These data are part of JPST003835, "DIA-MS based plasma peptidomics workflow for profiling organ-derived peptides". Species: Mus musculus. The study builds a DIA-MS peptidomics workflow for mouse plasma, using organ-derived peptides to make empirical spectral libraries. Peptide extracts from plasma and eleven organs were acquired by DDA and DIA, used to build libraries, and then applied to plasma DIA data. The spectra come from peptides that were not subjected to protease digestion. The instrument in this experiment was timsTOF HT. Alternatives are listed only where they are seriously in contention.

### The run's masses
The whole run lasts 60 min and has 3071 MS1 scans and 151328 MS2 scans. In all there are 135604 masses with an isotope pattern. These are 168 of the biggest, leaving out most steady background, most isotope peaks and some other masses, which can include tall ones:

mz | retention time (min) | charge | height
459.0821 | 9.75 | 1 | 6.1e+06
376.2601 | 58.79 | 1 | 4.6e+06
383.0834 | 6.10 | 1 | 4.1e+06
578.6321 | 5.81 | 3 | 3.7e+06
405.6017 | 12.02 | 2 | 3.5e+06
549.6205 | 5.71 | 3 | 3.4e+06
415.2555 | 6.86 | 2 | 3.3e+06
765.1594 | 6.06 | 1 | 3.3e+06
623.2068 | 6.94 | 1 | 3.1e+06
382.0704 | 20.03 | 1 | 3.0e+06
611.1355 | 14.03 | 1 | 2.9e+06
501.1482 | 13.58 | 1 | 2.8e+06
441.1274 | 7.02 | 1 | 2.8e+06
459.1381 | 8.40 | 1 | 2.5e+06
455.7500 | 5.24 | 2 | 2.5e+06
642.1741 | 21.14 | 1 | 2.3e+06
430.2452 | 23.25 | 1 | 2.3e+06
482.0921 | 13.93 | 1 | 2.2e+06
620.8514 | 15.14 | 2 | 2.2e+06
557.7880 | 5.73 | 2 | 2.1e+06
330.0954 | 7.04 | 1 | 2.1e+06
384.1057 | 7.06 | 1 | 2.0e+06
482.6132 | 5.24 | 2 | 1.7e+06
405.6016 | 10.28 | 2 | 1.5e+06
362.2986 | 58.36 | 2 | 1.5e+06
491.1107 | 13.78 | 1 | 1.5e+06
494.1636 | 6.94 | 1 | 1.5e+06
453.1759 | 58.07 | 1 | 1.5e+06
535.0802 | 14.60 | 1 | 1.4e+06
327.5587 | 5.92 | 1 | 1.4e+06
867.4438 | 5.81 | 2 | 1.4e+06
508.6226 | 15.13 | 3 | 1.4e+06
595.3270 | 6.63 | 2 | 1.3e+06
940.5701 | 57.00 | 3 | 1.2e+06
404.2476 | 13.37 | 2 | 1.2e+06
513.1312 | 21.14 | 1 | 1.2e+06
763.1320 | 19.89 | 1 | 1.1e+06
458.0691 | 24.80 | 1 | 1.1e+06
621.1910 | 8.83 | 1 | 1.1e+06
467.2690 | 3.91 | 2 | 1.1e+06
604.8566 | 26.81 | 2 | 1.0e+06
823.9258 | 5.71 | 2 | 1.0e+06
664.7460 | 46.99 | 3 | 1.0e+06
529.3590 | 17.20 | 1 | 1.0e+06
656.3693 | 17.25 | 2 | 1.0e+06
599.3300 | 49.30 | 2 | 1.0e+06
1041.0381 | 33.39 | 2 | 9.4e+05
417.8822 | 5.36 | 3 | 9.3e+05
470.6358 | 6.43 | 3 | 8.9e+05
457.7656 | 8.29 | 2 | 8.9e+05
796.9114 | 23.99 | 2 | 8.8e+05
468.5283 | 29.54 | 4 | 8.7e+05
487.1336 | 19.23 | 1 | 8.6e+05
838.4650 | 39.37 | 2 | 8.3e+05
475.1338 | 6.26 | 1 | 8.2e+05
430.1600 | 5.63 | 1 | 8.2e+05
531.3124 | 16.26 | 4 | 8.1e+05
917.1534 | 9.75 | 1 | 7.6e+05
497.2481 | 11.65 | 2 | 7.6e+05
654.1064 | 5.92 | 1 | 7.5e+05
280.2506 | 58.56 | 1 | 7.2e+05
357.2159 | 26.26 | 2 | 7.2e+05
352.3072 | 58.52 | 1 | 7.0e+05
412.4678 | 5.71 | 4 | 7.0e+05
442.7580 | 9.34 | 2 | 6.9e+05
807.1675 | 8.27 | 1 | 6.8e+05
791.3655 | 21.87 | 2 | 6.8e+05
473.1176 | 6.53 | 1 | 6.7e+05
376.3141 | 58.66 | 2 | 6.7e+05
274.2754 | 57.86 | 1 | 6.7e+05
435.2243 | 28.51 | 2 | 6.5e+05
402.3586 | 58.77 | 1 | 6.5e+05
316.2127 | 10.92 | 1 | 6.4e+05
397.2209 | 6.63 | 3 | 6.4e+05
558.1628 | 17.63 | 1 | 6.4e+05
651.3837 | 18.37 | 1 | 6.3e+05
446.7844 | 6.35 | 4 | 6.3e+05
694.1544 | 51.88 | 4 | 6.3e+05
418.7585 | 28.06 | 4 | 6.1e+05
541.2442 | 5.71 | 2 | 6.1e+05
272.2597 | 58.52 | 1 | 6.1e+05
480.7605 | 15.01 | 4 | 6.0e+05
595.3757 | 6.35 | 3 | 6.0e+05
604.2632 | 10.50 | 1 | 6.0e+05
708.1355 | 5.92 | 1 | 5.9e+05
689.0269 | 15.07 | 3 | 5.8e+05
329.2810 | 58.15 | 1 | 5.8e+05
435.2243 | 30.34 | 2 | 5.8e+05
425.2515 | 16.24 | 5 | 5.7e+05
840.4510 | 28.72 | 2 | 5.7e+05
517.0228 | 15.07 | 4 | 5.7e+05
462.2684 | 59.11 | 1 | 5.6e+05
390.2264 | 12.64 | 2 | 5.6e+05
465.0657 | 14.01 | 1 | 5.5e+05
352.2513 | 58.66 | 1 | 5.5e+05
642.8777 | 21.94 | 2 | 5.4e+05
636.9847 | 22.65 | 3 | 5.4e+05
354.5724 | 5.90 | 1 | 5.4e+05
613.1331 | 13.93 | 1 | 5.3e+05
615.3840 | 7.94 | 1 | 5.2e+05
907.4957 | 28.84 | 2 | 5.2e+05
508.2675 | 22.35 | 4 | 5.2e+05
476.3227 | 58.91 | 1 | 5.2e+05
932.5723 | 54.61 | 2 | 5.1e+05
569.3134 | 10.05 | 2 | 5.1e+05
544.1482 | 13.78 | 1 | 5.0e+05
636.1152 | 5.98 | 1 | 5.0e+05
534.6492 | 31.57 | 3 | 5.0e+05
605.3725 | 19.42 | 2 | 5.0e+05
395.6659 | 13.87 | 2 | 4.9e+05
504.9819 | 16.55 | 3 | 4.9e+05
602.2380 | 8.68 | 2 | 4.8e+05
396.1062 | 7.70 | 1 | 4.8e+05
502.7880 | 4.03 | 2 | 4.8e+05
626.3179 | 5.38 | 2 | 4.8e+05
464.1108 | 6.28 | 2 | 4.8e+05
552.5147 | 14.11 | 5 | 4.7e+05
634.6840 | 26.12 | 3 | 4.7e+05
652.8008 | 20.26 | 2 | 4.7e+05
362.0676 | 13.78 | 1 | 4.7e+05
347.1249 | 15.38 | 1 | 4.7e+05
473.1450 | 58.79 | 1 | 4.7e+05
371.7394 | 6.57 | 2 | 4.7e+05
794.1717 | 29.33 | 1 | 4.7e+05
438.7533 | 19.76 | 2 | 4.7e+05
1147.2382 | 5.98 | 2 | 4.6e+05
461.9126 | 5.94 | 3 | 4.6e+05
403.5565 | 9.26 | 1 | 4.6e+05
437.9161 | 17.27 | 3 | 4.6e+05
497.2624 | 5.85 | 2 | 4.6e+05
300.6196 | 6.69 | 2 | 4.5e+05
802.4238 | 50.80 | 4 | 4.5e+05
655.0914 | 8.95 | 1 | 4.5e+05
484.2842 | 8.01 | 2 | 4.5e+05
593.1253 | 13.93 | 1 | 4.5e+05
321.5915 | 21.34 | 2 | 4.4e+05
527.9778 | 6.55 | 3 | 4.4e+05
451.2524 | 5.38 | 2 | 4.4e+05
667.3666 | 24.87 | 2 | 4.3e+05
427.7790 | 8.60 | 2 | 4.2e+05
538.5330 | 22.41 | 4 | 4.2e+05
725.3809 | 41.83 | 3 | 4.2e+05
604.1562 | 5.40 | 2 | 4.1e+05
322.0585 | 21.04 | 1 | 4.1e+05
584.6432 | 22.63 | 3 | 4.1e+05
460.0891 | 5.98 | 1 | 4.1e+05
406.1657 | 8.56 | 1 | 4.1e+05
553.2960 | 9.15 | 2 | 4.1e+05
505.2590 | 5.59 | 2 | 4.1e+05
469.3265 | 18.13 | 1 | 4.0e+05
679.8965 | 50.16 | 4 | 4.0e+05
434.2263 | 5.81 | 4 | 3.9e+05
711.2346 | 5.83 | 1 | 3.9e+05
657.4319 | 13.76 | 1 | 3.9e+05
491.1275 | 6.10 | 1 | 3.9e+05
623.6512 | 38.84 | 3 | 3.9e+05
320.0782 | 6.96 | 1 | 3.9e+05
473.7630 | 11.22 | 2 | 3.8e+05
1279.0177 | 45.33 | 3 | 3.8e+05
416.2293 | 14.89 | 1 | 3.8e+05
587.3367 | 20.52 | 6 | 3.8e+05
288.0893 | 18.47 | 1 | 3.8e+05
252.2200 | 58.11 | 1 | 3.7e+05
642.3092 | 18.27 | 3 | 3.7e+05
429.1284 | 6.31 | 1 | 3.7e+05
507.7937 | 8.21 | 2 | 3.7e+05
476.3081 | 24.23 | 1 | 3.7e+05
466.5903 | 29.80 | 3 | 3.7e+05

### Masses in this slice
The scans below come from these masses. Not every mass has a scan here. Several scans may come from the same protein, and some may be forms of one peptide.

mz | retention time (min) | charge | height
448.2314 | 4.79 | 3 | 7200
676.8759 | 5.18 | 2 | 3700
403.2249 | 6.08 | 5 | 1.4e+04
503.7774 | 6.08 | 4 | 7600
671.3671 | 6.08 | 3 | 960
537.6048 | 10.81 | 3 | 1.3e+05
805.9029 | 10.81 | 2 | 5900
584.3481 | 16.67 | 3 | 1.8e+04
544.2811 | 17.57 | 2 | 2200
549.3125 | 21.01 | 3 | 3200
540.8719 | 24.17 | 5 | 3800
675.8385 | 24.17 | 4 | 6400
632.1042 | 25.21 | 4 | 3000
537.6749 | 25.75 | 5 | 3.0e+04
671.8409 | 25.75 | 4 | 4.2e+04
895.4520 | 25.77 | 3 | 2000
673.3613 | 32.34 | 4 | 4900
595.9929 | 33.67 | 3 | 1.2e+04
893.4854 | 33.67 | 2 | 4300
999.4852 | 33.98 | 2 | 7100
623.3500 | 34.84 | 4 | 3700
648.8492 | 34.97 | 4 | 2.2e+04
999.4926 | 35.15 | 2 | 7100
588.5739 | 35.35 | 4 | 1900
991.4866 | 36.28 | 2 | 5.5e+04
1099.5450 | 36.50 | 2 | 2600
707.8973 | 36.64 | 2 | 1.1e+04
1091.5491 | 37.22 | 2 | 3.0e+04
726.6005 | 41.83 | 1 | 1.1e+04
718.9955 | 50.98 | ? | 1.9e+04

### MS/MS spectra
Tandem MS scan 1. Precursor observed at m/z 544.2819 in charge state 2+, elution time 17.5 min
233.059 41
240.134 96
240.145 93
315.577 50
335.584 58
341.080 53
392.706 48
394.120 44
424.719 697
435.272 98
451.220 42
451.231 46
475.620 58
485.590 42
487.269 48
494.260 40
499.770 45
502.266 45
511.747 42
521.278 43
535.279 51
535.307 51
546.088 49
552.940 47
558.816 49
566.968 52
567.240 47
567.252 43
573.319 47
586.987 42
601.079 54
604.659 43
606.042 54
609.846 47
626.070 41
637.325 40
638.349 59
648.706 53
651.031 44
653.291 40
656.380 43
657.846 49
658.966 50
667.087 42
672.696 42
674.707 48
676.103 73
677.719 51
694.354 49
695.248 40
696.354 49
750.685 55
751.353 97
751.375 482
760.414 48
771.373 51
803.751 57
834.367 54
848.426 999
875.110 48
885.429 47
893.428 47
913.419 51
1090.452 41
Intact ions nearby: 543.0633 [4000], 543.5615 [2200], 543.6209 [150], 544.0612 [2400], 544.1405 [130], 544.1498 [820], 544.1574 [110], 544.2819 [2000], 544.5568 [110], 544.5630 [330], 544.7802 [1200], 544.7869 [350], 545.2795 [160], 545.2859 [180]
Assignment: [Gln->pyro-Glu]-QKPGGSDFLR 99%
Protein: cAMP-regulated phosphoprotein 19 (Arpp19, P56212)
What each peak is:
240.134,b2
424.719,y8^2
435.272,y3
451.231,b5
535.279,parent-H2O^2
637.325,y5
653.291,b7
694.354,y6
751.375,y7
848.426,y8

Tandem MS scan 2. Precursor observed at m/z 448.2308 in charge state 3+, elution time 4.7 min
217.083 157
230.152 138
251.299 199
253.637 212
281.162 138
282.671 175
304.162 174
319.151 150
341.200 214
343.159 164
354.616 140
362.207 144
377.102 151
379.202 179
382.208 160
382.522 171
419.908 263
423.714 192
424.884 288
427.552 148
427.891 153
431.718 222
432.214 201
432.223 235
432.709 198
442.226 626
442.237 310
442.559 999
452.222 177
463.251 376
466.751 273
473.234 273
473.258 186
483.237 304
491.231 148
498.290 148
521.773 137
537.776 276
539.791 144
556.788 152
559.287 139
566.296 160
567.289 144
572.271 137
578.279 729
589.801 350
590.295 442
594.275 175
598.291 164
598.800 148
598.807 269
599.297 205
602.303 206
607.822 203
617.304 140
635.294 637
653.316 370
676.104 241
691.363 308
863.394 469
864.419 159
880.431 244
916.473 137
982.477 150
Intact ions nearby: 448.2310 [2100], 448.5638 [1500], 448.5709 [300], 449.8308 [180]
Assignment: QHRETLDTKSQ 99%
Protein: 3 beta-hydroxysteroid dehydrogenase/Delta 5-->4-isomerase type 2 (Hsd3b2, P26149) (or a close relative)
What each peak is:
217.083,y2-NH3
230.152,internal TK
362.207,y3
431.718,b7-H2O^2
432.223,b7-H2O^2 13C
442.226,parent-H2O^3
442.559,parent-NH3^3
452.222,y8-H2O^2
463.251,y4
578.279,y5
589.801,b10-H2O^2
590.295,b10-NH3^2
598.807,b10^2
599.297,y10-NH3^2
635.294,b5-NH3
691.363,y6
863.394,b7-NH3
880.431,b7

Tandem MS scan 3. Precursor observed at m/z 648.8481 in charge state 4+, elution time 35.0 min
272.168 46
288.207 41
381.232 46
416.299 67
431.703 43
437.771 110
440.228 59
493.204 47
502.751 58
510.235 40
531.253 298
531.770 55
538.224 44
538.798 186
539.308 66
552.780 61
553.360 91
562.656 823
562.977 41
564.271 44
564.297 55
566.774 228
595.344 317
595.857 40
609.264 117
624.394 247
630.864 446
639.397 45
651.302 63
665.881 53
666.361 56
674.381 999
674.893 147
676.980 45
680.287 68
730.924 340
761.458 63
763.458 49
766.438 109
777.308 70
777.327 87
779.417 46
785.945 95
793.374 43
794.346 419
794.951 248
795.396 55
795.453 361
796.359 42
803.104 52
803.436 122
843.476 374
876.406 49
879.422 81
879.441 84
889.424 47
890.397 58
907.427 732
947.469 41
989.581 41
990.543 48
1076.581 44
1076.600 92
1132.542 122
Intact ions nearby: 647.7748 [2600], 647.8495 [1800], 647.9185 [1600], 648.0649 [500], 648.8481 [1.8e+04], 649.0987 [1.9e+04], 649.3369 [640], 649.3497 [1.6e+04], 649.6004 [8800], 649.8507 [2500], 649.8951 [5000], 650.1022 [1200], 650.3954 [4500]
Assignment: MSAMNMKLGPALKICARINSLKDS 80% or MSAMNMKLPGALKICARINSLKDS 10% or NAAGHLDDLPGALSALSDLHAHKLR 5%
Protein: Polyhomeotic-like protein 3 (Phc3, Q8CHP6), if the peptide is right
What each peak is (best match):
531.253,b10^2
562.656,y16^3
566.774,b11^2
674.381,y12^2
730.924,y13^2
766.438,y14^2
777.308,b7-NH3
794.346,b7
843.476,y16^2
889.424,b8-H2O
890.397,b8-NH3
907.427,b8
1132.542,b11

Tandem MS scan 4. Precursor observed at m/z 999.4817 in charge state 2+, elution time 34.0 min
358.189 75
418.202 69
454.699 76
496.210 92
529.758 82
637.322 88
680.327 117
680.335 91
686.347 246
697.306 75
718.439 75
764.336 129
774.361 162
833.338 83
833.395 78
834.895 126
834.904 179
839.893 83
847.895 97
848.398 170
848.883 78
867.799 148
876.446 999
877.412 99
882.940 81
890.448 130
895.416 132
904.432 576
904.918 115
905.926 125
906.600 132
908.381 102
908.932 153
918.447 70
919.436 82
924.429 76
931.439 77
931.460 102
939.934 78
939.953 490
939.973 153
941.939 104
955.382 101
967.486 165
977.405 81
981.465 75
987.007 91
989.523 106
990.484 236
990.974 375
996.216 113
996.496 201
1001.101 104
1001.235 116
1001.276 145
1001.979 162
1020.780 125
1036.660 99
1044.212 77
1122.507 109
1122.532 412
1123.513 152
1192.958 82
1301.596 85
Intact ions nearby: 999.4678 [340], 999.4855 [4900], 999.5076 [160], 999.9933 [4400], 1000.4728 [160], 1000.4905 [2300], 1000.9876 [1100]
Assignment: NRSGM[Oxidation]TTGSTLPVDGGFLAT 99%
Protein: L-xylulose reductase (Dcxr, Q91X52)
What each peak is:
358.189,b3
496.210,b10-H2O^2
680.327,y7
764.336,b7
774.361,b16^2
847.895,b17^2
848.398,b17^2 13C
876.446,y9
904.432,b18^2
908.381,b9
931.439,b19-NH3^2
939.953,b19^2
967.486,parent-CH4SO^2
989.523,y10
990.484,parent-H2O^2
990.974,parent-NH3^2
1122.532,b11

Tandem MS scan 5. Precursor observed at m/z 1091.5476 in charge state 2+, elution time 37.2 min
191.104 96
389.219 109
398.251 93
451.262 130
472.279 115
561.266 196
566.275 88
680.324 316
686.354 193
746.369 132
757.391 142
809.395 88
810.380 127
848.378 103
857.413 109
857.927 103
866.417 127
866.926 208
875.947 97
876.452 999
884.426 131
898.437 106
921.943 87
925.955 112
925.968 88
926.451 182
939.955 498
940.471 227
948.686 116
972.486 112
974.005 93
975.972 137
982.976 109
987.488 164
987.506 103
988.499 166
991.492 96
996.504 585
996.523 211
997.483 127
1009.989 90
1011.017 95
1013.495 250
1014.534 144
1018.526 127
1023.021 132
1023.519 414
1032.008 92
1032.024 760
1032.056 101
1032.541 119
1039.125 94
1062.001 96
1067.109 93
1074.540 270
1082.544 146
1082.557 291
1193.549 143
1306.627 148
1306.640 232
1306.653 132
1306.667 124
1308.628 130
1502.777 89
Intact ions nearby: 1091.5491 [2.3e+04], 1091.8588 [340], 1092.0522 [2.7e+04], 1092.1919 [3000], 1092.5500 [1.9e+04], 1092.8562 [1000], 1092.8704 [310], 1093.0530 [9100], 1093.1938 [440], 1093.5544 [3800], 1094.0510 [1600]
Against scan 4, this peptide measures about 184.13 Da heavier. Recurring here: that scan's y7 and y9. Moved by the same mass, divided by the ion's charge: scan 4's b11 to 1306.640 (b13 here), b16^2 to 866.417 (b18^2 here), b17^2 to 939.955 (b19^2 here), b18^2 to 996.504 (b20^2 here), b19^2 to 1032.008 (b21^2 here).
Assignment: LSNRSGMTTGSTLPVDGGFLAT 90%
Protein: L-xylulose reductase (Dcxr, Q91X52)
What each peak is:
191.104,y2
389.219,internal GFLA
451.262,y4
680.324,y7
746.369,b7
809.395,b16^2
857.413,b18-H2O^2
866.417,b18^2
866.926,b18^2 13C
876.452,y9
925.955,y19-NH3^2
926.451,y19-NH3^2 13C
939.955,b19^2
982.976,y20-NH3^2
987.488,b20-H2O^2
991.492,y20^2
996.504,b20^2
1023.021,b21-H2O^2
1023.519,b21-NH3^2
1032.008,b21^2
1082.544,parent-H2O^2
1193.549,b12
1306.640,b13
1502.777,b15

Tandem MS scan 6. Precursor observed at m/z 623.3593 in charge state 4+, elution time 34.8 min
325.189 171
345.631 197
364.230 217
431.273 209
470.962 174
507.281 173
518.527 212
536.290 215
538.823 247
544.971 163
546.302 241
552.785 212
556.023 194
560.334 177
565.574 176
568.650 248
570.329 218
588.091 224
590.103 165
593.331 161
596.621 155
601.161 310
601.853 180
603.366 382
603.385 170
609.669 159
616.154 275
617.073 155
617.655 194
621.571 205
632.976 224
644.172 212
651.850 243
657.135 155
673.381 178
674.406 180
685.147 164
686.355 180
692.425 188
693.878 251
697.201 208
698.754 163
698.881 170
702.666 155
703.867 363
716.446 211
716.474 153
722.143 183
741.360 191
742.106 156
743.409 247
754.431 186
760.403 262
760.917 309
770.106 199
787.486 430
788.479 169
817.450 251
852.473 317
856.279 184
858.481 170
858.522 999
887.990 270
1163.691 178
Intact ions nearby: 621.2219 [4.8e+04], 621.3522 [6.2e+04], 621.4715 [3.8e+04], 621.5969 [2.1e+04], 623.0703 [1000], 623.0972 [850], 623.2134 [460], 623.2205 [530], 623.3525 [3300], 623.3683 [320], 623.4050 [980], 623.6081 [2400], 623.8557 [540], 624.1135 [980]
Assignment: LRYGLLAAILGDKTTKKLHEYS 90%
Protein: NADH dehydrogenase [ubiquinone] 1 alpha subcomplex subunit 10, mitochondrial (Ndufa10, Q99LC3)
What each peak is:
507.281,y13^3
544.971,y14^3
568.650,y15^3
603.366,b5
703.867,y12^2
716.446,b6
787.486,b7
852.473,y15^2
858.522,b8
887.990,y16^2

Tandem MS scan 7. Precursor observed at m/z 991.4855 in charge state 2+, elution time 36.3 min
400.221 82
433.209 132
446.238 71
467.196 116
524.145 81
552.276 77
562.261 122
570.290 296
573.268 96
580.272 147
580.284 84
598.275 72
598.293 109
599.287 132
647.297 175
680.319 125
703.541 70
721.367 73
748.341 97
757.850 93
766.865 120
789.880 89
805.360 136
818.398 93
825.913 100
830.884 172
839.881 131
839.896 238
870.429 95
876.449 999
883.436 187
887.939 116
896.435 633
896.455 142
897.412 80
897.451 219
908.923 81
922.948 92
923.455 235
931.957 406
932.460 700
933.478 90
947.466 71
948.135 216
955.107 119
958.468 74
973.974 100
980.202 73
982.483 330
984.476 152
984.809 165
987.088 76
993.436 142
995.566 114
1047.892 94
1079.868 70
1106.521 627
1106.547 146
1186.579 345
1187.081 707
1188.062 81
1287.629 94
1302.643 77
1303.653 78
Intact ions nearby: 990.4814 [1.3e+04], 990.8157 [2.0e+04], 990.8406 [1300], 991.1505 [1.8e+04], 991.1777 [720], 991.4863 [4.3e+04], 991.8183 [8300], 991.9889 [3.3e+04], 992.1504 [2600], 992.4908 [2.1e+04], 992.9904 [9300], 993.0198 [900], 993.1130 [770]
Relative to scan 4, the neutral mass is about 15.99 Da lighter. The peaks in common include scan 4's y7 and y9. Shifted by that mass, divided by the ion's charge: that scan's b7 to 748.341, b11 to 1106.521, b17^2 to 839.896, b18^2 to 896.435, b19^2 to 931.957.
Assignment: NRSGMTTGSTLPVDGGFLAT 90%
Protein: L-xylulose reductase (Dcxr, Q91X52)
What each peak is:
573.268,internal PVDGGF
647.297,b6
680.319,y7
748.341,b7
757.850,b16-NH3^2
805.360,b8
830.884,b17-H2O^2
839.896,b17^2
876.449,y9
887.939,b18-NH3^2
896.435,b18^2
922.948,b19-H2O^2
923.455,b19-NH3^2
931.957,b19^2
932.460,b19^2 13C
982.483,parent-H2O^2
993.436,b10
1106.521,b11
1302.643,b13
1303.653,b13 13C

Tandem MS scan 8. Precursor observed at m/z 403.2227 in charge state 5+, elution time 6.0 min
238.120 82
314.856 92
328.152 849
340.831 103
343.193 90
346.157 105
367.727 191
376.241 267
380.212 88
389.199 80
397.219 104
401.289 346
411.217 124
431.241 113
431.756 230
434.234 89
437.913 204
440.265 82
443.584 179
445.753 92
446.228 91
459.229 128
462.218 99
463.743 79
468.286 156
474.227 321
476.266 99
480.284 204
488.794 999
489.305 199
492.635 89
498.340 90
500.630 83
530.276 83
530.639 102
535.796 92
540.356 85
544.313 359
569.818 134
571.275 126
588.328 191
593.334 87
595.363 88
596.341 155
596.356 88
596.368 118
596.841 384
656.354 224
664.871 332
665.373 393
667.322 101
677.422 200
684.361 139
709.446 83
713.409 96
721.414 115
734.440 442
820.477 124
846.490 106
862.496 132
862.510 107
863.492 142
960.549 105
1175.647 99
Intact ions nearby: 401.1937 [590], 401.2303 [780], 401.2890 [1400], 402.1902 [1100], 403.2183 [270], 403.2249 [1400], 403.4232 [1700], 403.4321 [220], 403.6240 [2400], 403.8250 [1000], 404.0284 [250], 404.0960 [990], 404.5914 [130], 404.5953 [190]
Assignment: HAHQPLHSQPQGHRLLR 99%
Protein: Pleckstrin homology-like domain family A member 1 (Phlda1, Q62392)
What each peak is:
328.152,b3-H2O
346.157,b3
367.727,y6-NH3^2
376.241,y6^2
401.289,y3
411.217,b7^2
431.756,y7-NH3^2
440.265,y7^2
443.584,y11^3
446.228,a4
474.227,b4
476.266,internal HQPL
480.284,y8-NH3^2
488.794,y8^2
540.356,y4-NH3
544.313,y9-NH3^2
571.275,b5
596.341,y10^2
656.354,y11-NH3^2
664.871,y11^2
665.373,y11^2 13C
677.422,y5-NH3
684.361,b6
721.414,y12^2
734.440,y6-NH3
862.496,y7-NH3
863.492,y7-NH3 13C

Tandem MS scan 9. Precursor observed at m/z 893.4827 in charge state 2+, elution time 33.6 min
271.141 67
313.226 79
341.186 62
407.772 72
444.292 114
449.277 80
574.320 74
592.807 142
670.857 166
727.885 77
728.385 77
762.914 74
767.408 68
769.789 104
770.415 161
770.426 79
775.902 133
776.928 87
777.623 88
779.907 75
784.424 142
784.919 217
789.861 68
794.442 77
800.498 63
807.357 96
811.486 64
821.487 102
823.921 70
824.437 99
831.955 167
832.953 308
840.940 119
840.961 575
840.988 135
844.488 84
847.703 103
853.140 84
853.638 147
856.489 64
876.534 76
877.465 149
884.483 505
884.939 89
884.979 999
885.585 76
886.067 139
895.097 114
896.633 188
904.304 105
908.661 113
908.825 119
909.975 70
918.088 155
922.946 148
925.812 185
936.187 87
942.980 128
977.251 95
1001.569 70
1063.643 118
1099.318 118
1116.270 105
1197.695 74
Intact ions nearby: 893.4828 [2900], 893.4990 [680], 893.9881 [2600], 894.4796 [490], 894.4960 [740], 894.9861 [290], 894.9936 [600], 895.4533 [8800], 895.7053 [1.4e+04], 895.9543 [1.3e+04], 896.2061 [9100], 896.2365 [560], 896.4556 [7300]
Assignment: QAAWKEARASLQNLLS 90%
Protein: Fumarylacetoacetase (Fah, P35505)
What each peak is:
271.141,b3
574.320,y5
592.807,y11-NH3^2
670.857,b12^2
727.885,b13^2
728.385,b13^2 13C
775.902,b14-NH3^2
784.424,b14^2
784.919,y14-H2O^2
831.955,b15-H2O^2
840.961,b15^2
884.483,parent-H2O^2
884.979,parent-NH3^2
1001.569,y9

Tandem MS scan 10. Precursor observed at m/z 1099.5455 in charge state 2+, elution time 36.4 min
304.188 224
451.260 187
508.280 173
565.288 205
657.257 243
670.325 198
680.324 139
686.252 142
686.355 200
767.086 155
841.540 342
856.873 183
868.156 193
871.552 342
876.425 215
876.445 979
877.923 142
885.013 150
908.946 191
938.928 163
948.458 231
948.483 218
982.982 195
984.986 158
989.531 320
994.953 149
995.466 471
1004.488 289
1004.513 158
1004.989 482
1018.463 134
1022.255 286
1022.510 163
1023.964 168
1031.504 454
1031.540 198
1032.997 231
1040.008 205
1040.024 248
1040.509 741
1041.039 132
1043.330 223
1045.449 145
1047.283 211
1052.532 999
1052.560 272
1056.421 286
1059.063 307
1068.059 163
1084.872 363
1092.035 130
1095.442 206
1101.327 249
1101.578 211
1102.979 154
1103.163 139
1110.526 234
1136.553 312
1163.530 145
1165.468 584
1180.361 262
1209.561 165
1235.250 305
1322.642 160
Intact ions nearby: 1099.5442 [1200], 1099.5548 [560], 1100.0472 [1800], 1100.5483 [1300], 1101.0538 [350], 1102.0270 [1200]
Against scan 5, this peptide measures about 16.00 Da heavier. Recurring here: scan 5's y4, y7 and y9. Shifted by that mass, divided by the ion's charge: that scan's b12 to 1209.561, b13 to 1322.642, b20^2 to 1004.488, b21^2 to 1040.008.
Assignment: LSNRSGM[Oxidation]TTGSTLPVDGGFLAT 90%
Protein: L-xylulose reductase (Dcxr, Q91X52)
What each peak is:
304.188,y3
451.260,y4
508.280,y5
565.288,y6
680.324,y7
876.445,y9
989.531,y10
1004.488,b20^2
1004.989,b20^2 13C
1031.504,b21-NH3^2
1040.008,b21^2
1209.561,b12
1322.642,b13

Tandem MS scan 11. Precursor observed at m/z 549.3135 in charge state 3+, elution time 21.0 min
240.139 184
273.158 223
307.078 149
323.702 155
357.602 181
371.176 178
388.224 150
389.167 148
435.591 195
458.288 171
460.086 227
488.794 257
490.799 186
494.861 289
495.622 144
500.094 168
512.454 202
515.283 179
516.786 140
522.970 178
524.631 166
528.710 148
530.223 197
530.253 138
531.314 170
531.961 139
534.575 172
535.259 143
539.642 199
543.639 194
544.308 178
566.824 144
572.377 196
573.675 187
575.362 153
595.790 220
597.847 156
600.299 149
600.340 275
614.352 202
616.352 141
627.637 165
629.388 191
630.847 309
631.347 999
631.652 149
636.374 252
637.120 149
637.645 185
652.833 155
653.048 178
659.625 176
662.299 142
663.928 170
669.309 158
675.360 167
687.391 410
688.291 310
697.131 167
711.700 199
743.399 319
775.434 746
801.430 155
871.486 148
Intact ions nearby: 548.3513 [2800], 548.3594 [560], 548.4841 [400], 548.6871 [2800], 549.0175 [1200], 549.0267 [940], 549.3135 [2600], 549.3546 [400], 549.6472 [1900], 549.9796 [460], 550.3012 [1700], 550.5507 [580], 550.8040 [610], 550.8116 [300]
Assignment: SGKIEVEKPFAIAKE 99%
Protein: Peptidyl-prolyl cis-trans isomerase B (Ppib, P24369)
What each peak is:
273.158,b3
388.224,y7^2
515.283,b5
516.786,y9^2
531.314,y5
543.639,parent-NH3^3
614.352,b6
630.847,y11^2
687.391,y12^2
743.399,b7
775.434,y7
871.486,b8

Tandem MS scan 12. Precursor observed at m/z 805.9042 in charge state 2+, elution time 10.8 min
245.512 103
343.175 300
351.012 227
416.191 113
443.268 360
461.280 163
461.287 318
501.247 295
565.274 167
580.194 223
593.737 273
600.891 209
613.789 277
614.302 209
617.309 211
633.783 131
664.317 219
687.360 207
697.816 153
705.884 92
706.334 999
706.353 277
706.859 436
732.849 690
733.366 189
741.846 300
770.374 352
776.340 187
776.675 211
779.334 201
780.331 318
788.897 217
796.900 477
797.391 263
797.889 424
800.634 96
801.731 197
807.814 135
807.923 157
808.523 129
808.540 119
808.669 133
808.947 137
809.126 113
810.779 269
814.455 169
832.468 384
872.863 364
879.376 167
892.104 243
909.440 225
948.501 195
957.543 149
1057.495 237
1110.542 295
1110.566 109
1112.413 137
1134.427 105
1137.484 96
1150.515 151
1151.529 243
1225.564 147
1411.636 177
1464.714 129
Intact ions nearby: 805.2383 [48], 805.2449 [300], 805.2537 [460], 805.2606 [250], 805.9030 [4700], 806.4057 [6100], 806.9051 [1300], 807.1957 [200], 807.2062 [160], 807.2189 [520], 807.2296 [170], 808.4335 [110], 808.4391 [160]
Assignment: AKWDYDKNEWKK 99%
Protein: Cytochrome c oxidase subunit 4 isoform 1, mitochondrial (Cox4i1, P19783)
What each peak is:
461.287,y3
501.247,b4
664.317,b5
697.816,y10-NH3^2
706.334,y10^2
732.849,b11^2
770.374,y11^2
779.334,b6
796.900,parent-H2O^2
797.391,parent-NH3^2
797.889,parent-NH3^2 13C
814.455,y6-H2O
832.468,y6
1110.566,y8
1150.515,b9
1225.564,y9
1411.636,y10
1464.714,b11

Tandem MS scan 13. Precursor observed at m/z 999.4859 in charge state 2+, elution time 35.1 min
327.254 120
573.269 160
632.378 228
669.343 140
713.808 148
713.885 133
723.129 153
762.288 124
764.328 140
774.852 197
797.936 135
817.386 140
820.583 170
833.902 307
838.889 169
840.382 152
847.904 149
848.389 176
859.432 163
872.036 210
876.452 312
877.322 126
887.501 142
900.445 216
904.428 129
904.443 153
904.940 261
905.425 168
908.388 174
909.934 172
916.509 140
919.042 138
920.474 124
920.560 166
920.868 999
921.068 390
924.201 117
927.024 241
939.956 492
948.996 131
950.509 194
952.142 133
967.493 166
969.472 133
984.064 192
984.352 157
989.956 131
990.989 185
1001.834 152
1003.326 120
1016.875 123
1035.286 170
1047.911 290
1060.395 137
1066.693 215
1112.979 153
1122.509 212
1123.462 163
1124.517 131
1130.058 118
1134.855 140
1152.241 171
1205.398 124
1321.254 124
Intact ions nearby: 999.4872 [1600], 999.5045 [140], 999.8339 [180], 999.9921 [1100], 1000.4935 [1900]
Same precursor as scan 4. The peaks in common include scan 4's b7, b9, b11, b17^2, b18^2, b19^2 and y9.
Assignment: NRSGM[Oxidation]TTGSTLPVDGGFLAT 90%
Protein: L-xylulose reductase (Dcxr, Q91X52)
What each peak is:
764.328,b7
838.889,b17-H2O^2
847.904,b17^2
876.452,y9
904.443,b18^2
904.940,b18^2 13C
908.388,b9
939.956,b19^2
990.989,parent-NH3^2
1122.509,b11

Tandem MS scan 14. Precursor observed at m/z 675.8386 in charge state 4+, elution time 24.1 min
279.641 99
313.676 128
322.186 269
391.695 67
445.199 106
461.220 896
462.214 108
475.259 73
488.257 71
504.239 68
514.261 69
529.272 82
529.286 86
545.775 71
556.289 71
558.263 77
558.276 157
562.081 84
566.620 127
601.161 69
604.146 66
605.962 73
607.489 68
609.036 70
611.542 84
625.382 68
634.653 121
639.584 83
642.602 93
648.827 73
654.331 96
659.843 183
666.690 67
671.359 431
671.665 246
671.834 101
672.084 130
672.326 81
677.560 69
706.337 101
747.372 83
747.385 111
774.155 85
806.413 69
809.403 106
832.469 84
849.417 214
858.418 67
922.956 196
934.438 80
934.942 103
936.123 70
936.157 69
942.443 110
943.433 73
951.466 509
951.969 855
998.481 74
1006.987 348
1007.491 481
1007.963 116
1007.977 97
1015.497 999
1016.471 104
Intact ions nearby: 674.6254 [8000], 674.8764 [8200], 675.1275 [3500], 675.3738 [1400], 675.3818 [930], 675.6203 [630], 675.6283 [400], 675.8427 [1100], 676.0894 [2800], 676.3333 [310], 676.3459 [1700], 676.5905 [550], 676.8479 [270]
Assignment: M[Oxidation]KANPIQGFSAKWDYDKNEWKK 90%
Protein: Cytochrome c oxidase subunit 4 isoform 1, mitochondrial (Cox4i1, P19783)
What each peak is:
279.641,b5^2
391.695,b7-NH3^2
461.220,b4
545.775,b10^2
558.276,b5
566.620,y13^3
634.653,y15^3
654.331,b6-NH3
659.843,parent-CH4SO^4
671.359,b6
706.337,y10^2
747.372,y18^3
832.469,y6
849.417,y13^2
922.956,y14^2
934.942,b16^2
951.466,y15^2
951.969,y15^2 13C
1006.987,y16-NH3^2
1007.491,y16-NH3^2 13C
1015.497,y16^2

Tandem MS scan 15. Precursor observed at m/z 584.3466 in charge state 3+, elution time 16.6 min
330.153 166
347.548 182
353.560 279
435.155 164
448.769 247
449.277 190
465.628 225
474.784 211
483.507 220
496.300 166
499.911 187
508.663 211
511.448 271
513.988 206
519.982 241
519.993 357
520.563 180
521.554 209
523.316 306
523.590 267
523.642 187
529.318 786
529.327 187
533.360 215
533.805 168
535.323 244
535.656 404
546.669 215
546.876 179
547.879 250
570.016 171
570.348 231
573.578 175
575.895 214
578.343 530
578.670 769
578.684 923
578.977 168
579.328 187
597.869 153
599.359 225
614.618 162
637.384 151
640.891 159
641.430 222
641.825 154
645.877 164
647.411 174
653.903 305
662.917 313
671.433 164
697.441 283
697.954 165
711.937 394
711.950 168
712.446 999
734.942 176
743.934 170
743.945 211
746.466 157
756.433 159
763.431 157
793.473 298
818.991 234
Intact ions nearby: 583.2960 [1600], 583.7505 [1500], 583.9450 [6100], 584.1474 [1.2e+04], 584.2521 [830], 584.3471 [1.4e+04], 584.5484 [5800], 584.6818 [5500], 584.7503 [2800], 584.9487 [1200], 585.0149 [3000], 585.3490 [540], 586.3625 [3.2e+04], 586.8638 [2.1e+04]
Assignment: NDKKKGPKVTVKVYF 90%
Protein: Peptidyl-prolyl cis-trans isomerase B (Ppib, P24369)
What each peak is:
448.769,b8^2
578.343,parent-H2O^3
578.670,parent-NH3^3
653.903,b12-NH3^2
697.441,y12^2
711.937,b13^2
756.433,y6
793.473,b14^2
818.991,y14^2

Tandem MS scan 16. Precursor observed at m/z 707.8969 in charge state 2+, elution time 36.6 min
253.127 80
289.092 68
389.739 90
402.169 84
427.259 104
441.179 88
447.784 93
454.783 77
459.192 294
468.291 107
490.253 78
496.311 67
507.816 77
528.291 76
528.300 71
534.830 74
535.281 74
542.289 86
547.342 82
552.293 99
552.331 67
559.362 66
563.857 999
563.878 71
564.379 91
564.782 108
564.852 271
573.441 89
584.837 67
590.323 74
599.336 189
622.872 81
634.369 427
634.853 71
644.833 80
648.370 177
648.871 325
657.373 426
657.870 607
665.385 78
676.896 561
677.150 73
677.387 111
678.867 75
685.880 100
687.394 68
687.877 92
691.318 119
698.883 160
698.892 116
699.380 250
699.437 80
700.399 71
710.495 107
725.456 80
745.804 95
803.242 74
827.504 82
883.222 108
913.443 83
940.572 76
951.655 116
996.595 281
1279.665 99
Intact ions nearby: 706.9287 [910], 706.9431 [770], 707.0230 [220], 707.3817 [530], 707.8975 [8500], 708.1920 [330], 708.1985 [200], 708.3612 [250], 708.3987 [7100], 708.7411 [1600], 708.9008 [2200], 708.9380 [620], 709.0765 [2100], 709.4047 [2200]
Assignment: [Acetyl]-MDLGLAGRRALVT 99%
Protein: L-xylulose reductase (Dcxr, Q91X52)
What each peak is:
402.169,b3
441.179,b4-H2O
459.192,b4
542.289,b10^2
559.362,y5
563.857,y11^2
590.323,b11-NH3^2
648.370,b12^2
698.892,parent-H2O^2
699.380,parent-NH3^2
996.595,y10-NH3

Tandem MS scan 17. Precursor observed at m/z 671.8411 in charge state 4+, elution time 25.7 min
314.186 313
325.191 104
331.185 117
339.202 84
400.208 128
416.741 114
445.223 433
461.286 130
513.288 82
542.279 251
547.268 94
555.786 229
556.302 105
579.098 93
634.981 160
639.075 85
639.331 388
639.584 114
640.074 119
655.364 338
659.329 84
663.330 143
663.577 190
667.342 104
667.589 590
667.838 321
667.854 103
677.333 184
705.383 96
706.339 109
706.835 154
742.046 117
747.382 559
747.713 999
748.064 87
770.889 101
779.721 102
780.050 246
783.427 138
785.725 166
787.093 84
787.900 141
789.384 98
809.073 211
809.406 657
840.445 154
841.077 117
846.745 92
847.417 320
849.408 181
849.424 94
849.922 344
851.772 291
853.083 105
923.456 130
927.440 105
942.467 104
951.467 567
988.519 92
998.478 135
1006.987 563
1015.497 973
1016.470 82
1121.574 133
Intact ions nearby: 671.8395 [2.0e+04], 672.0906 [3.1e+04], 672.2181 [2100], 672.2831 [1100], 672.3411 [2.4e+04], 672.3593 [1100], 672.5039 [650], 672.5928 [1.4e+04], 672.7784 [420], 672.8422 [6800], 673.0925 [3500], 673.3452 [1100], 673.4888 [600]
Relative to scan 14, this peptide measures about 15.99 Da lighter. The peaks in common include scan 14's y10^2, y13^2, y15^2, y16^2 and y18^3. Moved by the same mass: that scan's b4 to 445.223, b5 to 542.279, b6 to 655.364.
Assignment: MKANPIQGFSAKWDYDKNEWKK 99%
Protein: Cytochrome c oxidase subunit 4 isoform 1, mitochondrial (Cox4i1, P19783)
What each peak is:
314.186,internal KAN
325.191,internal NPI
331.185,b3
339.202,internal PIQ
416.741,y6^2
445.223,b4
461.286,y3
542.279,b5
547.268,y8-NH3^2
555.786,y8^2
655.364,b6
667.342,parent-H2O^4
667.589,parent-NH3^4
667.838,parent-NH3^4 13C
677.333,y16^3
706.339,y10^2
706.835,y10^2 13C
747.382,y18^3
747.713,y18^3 13C
783.427,b7
787.900,b14^2
809.073,y20^3
840.445,b8
846.745,b21^3
849.424,y13^2
851.772,y21^3
942.467,y15-H2O^2
951.467,y15^2
1006.987,y16-NH3^2
1015.497,y16^2

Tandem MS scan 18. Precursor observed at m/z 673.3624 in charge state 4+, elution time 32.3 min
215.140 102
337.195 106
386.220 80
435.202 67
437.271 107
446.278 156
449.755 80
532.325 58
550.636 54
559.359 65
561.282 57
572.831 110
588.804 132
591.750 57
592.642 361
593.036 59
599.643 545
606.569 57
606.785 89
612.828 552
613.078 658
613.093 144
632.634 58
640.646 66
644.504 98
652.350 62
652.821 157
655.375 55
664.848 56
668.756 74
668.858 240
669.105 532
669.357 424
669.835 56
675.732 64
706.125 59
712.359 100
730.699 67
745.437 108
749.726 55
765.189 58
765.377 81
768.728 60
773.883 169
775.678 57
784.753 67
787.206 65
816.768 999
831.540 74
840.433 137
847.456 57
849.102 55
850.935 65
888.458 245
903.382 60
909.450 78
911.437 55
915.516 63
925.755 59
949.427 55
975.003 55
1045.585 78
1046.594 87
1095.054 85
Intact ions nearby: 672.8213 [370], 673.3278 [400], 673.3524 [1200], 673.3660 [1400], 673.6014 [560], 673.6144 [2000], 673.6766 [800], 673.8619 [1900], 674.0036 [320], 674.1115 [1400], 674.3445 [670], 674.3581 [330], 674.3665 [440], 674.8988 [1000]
Assignment: ELPGRKYAPGYNAEVGDKWIWLK 90%
Protein: NADH dehydrogenase [ubiquinone] 1 alpha subcomplex subunit 10, mitochondrial (Ndufa10, Q99LC3)
What each peak is:
215.140,a2
437.271,y6^2
446.278,y3
559.359,y4
572.831,y9^2
592.642,y15^3
612.828,y21^4
613.078,y21^4 13C
664.848,b12-H2O^2
668.858,parent-H2O^4
669.105,parent-NH3^4
669.357,parent-NH3^4 13C
745.437,y5
765.377,b14-NH3^2
773.883,b14^2
816.768,y21^3
888.458,y15^2
909.450,b17^2
915.516,b8
1045.585,y8
1046.594,y8 13C

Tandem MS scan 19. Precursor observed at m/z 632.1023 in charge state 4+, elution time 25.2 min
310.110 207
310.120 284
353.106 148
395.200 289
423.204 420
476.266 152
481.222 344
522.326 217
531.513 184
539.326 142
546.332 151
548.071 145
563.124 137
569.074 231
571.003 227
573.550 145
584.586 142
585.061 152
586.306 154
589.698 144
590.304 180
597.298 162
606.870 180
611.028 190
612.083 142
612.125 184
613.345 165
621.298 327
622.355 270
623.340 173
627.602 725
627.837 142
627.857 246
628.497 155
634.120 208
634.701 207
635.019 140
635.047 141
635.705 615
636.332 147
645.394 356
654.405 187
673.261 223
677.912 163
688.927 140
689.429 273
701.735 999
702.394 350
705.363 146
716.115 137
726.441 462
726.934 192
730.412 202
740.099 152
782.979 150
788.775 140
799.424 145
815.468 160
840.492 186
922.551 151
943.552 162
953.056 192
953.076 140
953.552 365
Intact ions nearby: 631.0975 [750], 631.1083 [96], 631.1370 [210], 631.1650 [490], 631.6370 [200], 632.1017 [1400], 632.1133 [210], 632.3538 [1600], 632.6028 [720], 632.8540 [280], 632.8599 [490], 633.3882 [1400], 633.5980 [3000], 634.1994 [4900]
Assignment: GDHIPTPQDLPQRKPSLVASKLAG 90%
Protein: cAMP-regulated phosphoprotein 19 (Arpp19, P56212)
What each peak is:
310.110,b3
423.204,b4
481.222,b9^2
522.326,y15^3
546.332,y6
621.298,b6
627.602,parent-H2O^4
627.837,parent-NH3^4
627.857,parent-H2O^4 13C
635.705,y18^3
645.394,y7
677.912,y13^2
701.735,y20^3
726.441,y14^2
782.979,y15^2
840.492,y16^2
953.056,y18^2
953.552,y18^2 13C

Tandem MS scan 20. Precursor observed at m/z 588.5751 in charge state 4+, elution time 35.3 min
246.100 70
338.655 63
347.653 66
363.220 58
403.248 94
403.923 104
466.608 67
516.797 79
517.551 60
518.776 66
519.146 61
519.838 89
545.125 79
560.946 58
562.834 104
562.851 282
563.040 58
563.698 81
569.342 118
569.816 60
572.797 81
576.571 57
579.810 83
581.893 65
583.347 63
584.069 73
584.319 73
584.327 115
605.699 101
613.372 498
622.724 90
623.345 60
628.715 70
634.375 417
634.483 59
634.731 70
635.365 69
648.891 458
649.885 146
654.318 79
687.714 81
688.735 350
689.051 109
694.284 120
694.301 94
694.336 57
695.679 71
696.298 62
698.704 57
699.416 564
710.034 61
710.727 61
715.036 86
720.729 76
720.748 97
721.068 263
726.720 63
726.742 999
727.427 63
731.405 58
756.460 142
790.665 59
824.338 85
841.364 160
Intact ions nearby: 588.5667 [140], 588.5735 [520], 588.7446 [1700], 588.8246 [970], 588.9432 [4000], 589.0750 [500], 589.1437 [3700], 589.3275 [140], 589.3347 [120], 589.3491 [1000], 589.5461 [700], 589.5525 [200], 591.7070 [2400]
Assignment: [Acetyl]-MNYSRFLTATSLARKPSPIR 99%
Protein: Kynurenine/alpha-aminoadipate aminotransferase, mitochondrial (Aadat, Q9WVM8)
What each peak is:
347.653,b5^2
466.608,y13^3
516.797,y18^4
562.851,y10^2
569.342,y5
584.069,parent-H2O^4
584.319,parent-NH3^4
613.372,y11^2
634.375,y17^3
648.891,y12^2
688.735,y18^3
694.301,b5
699.416,y13^2
726.742,y19^3
824.338,b6-NH3
841.364,b6

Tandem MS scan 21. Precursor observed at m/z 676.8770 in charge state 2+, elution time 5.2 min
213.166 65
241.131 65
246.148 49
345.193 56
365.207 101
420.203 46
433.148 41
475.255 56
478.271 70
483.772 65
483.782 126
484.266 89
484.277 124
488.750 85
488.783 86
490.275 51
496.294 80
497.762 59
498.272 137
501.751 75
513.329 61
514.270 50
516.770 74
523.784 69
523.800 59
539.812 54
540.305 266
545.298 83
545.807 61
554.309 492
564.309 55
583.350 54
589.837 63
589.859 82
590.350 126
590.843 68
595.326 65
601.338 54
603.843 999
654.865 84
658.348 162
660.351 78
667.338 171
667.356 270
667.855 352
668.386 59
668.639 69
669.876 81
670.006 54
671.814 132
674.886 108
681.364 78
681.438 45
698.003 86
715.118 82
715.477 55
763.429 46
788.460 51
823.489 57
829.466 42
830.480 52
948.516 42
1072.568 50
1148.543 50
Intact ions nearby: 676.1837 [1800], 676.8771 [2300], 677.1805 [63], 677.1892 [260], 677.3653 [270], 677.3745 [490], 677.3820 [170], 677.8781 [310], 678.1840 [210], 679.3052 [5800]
Assignment: STRQKQQHLVQ 99%
Protein: Pleckstrin homology-like domain family A member 1 (Phlda1, Q62392)
What each peak is:
246.148,y2
345.193,b3
365.207,b6^2
496.294,y4
497.762,b8^2
545.298,b9-H2O^2
545.807,b9-NH3^2
554.309,b9^2
595.326,b10-NH3^2
601.338,b5
603.843,b10^2

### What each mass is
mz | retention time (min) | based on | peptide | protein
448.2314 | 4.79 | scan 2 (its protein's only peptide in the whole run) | QHRETLDTKSQ | Hsd3b2 (or a close relative) (rests on one peptide)
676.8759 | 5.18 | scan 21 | STRQKQQHLVQ | Phlda1
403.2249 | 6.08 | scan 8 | HAHQPLHSQPQGHRLLR | Phlda1
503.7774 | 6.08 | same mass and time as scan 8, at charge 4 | HAHQPLHSQPQGHRLLR | Phlda1
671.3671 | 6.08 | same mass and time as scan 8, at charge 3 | HAHQPLHSQPQGHRLLR | Phlda1
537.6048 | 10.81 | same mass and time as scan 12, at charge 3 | AKWDYDKNEWKK | Cox4i1
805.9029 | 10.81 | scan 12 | AKWDYDKNEWKK | Cox4i1
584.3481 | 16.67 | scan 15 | NDKKKGPKVTVKVYF | Ppib
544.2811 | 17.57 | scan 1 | [Gln->pyro-Glu]-QKPGGSDFLR | Arpp19
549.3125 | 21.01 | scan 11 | SGKIEVEKPFAIAKE | Ppib
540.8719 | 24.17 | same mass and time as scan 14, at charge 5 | M[Oxidation]KANPIQGFSAKWDYDKNEWKK | Cox4i1
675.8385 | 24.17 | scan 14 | M[Oxidation]KANPIQGFSAKWDYDKNEWKK | Cox4i1
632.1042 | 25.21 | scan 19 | GDHIPTPQDLPQRKPSLVASKLAG | Arpp19
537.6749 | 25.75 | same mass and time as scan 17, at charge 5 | MKANPIQGFSAKWDYDKNEWKK | Cox4i1
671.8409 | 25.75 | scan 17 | MKANPIQGFSAKWDYDKNEWKK | Cox4i1
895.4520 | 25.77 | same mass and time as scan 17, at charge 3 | MKANPIQGFSAKWDYDKNEWKK | Cox4i1
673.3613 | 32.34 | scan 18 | ELPGRKYAPGYNAEVGDKWIWLK | Ndufa10
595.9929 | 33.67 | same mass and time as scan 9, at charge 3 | QAAWKEARASLQNLLS | Fah
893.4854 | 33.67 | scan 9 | QAAWKEARASLQNLLS | Fah
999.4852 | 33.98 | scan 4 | NRSGM[Oxidation]TTGSTLPVDGGFLAT | Dcxr
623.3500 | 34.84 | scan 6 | LRYGLLAAILGDKTTKKLHEYS | Ndufa10
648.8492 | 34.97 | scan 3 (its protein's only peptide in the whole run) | MSAMNMKLGPALKICARINSLKDS (uncertain) | Phc3, if the peptide is right (rests on one peptide)
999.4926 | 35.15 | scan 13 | NRSGM[Oxidation]TTGSTLPVDGGFLAT | Dcxr
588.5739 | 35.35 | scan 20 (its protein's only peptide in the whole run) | [Acetyl]-MNYSRFLTATSLARKPSPIR | Aadat (rests on one peptide)
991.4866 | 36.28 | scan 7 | NRSGMTTGSTLPVDGGFLAT | Dcxr
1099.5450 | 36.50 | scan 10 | LSNRSGM[Oxidation]TTGSTLPVDGGFLAT | Dcxr
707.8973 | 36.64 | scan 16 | [Acetyl]-MDLGLAGRRALVT | Dcxr
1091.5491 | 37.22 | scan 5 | LSNRSGMTTGSTLPVDGGFLAT | Dcxr
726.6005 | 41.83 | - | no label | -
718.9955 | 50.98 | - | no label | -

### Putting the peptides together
- Scans 1 and 19: 2 peptides of cAMP-regulated phosphoprotein 19 (Arpp19, P56212). These scans cover residues 41-50 and 89-112 of its 112 residues.
- Scans 4, 5, 7, 10, 13 and 16: 3 peptides of L-xylulose reductase (Dcxr, Q91X52). These scans cover residues 1-13 and 223-244 of its 244 residues.
- Scans 6 and 18: 2 peptides of NADH dehydrogenase [ubiquinone] 1 alpha subcomplex subunit 10, mitochondrial (Ndufa10, Q99LC3). These scans cover residues 36-57 and 333-355 of its 355 residues.
- Scans 8 and 21: 2 peptides of Pleckstrin homology-like domain family A member 1 (Phlda1, Q62392). These scans cover residues 288-298 and 383-399 of its 405 residues.
- Scans 11 and 15: 2 peptides of Peptidyl-prolyl cis-trans isomerase B (Ppib, P24369). These scans cover residues 34-48 and 202-216 of its 216 residues.
- Scans 12, 14 and 17: 2 peptides of Cytochrome c oxidase subunit 4 isoform 1, mitochondrial (Cox4i1, P19783). These scans cover residues 148-169 of its 169 residues.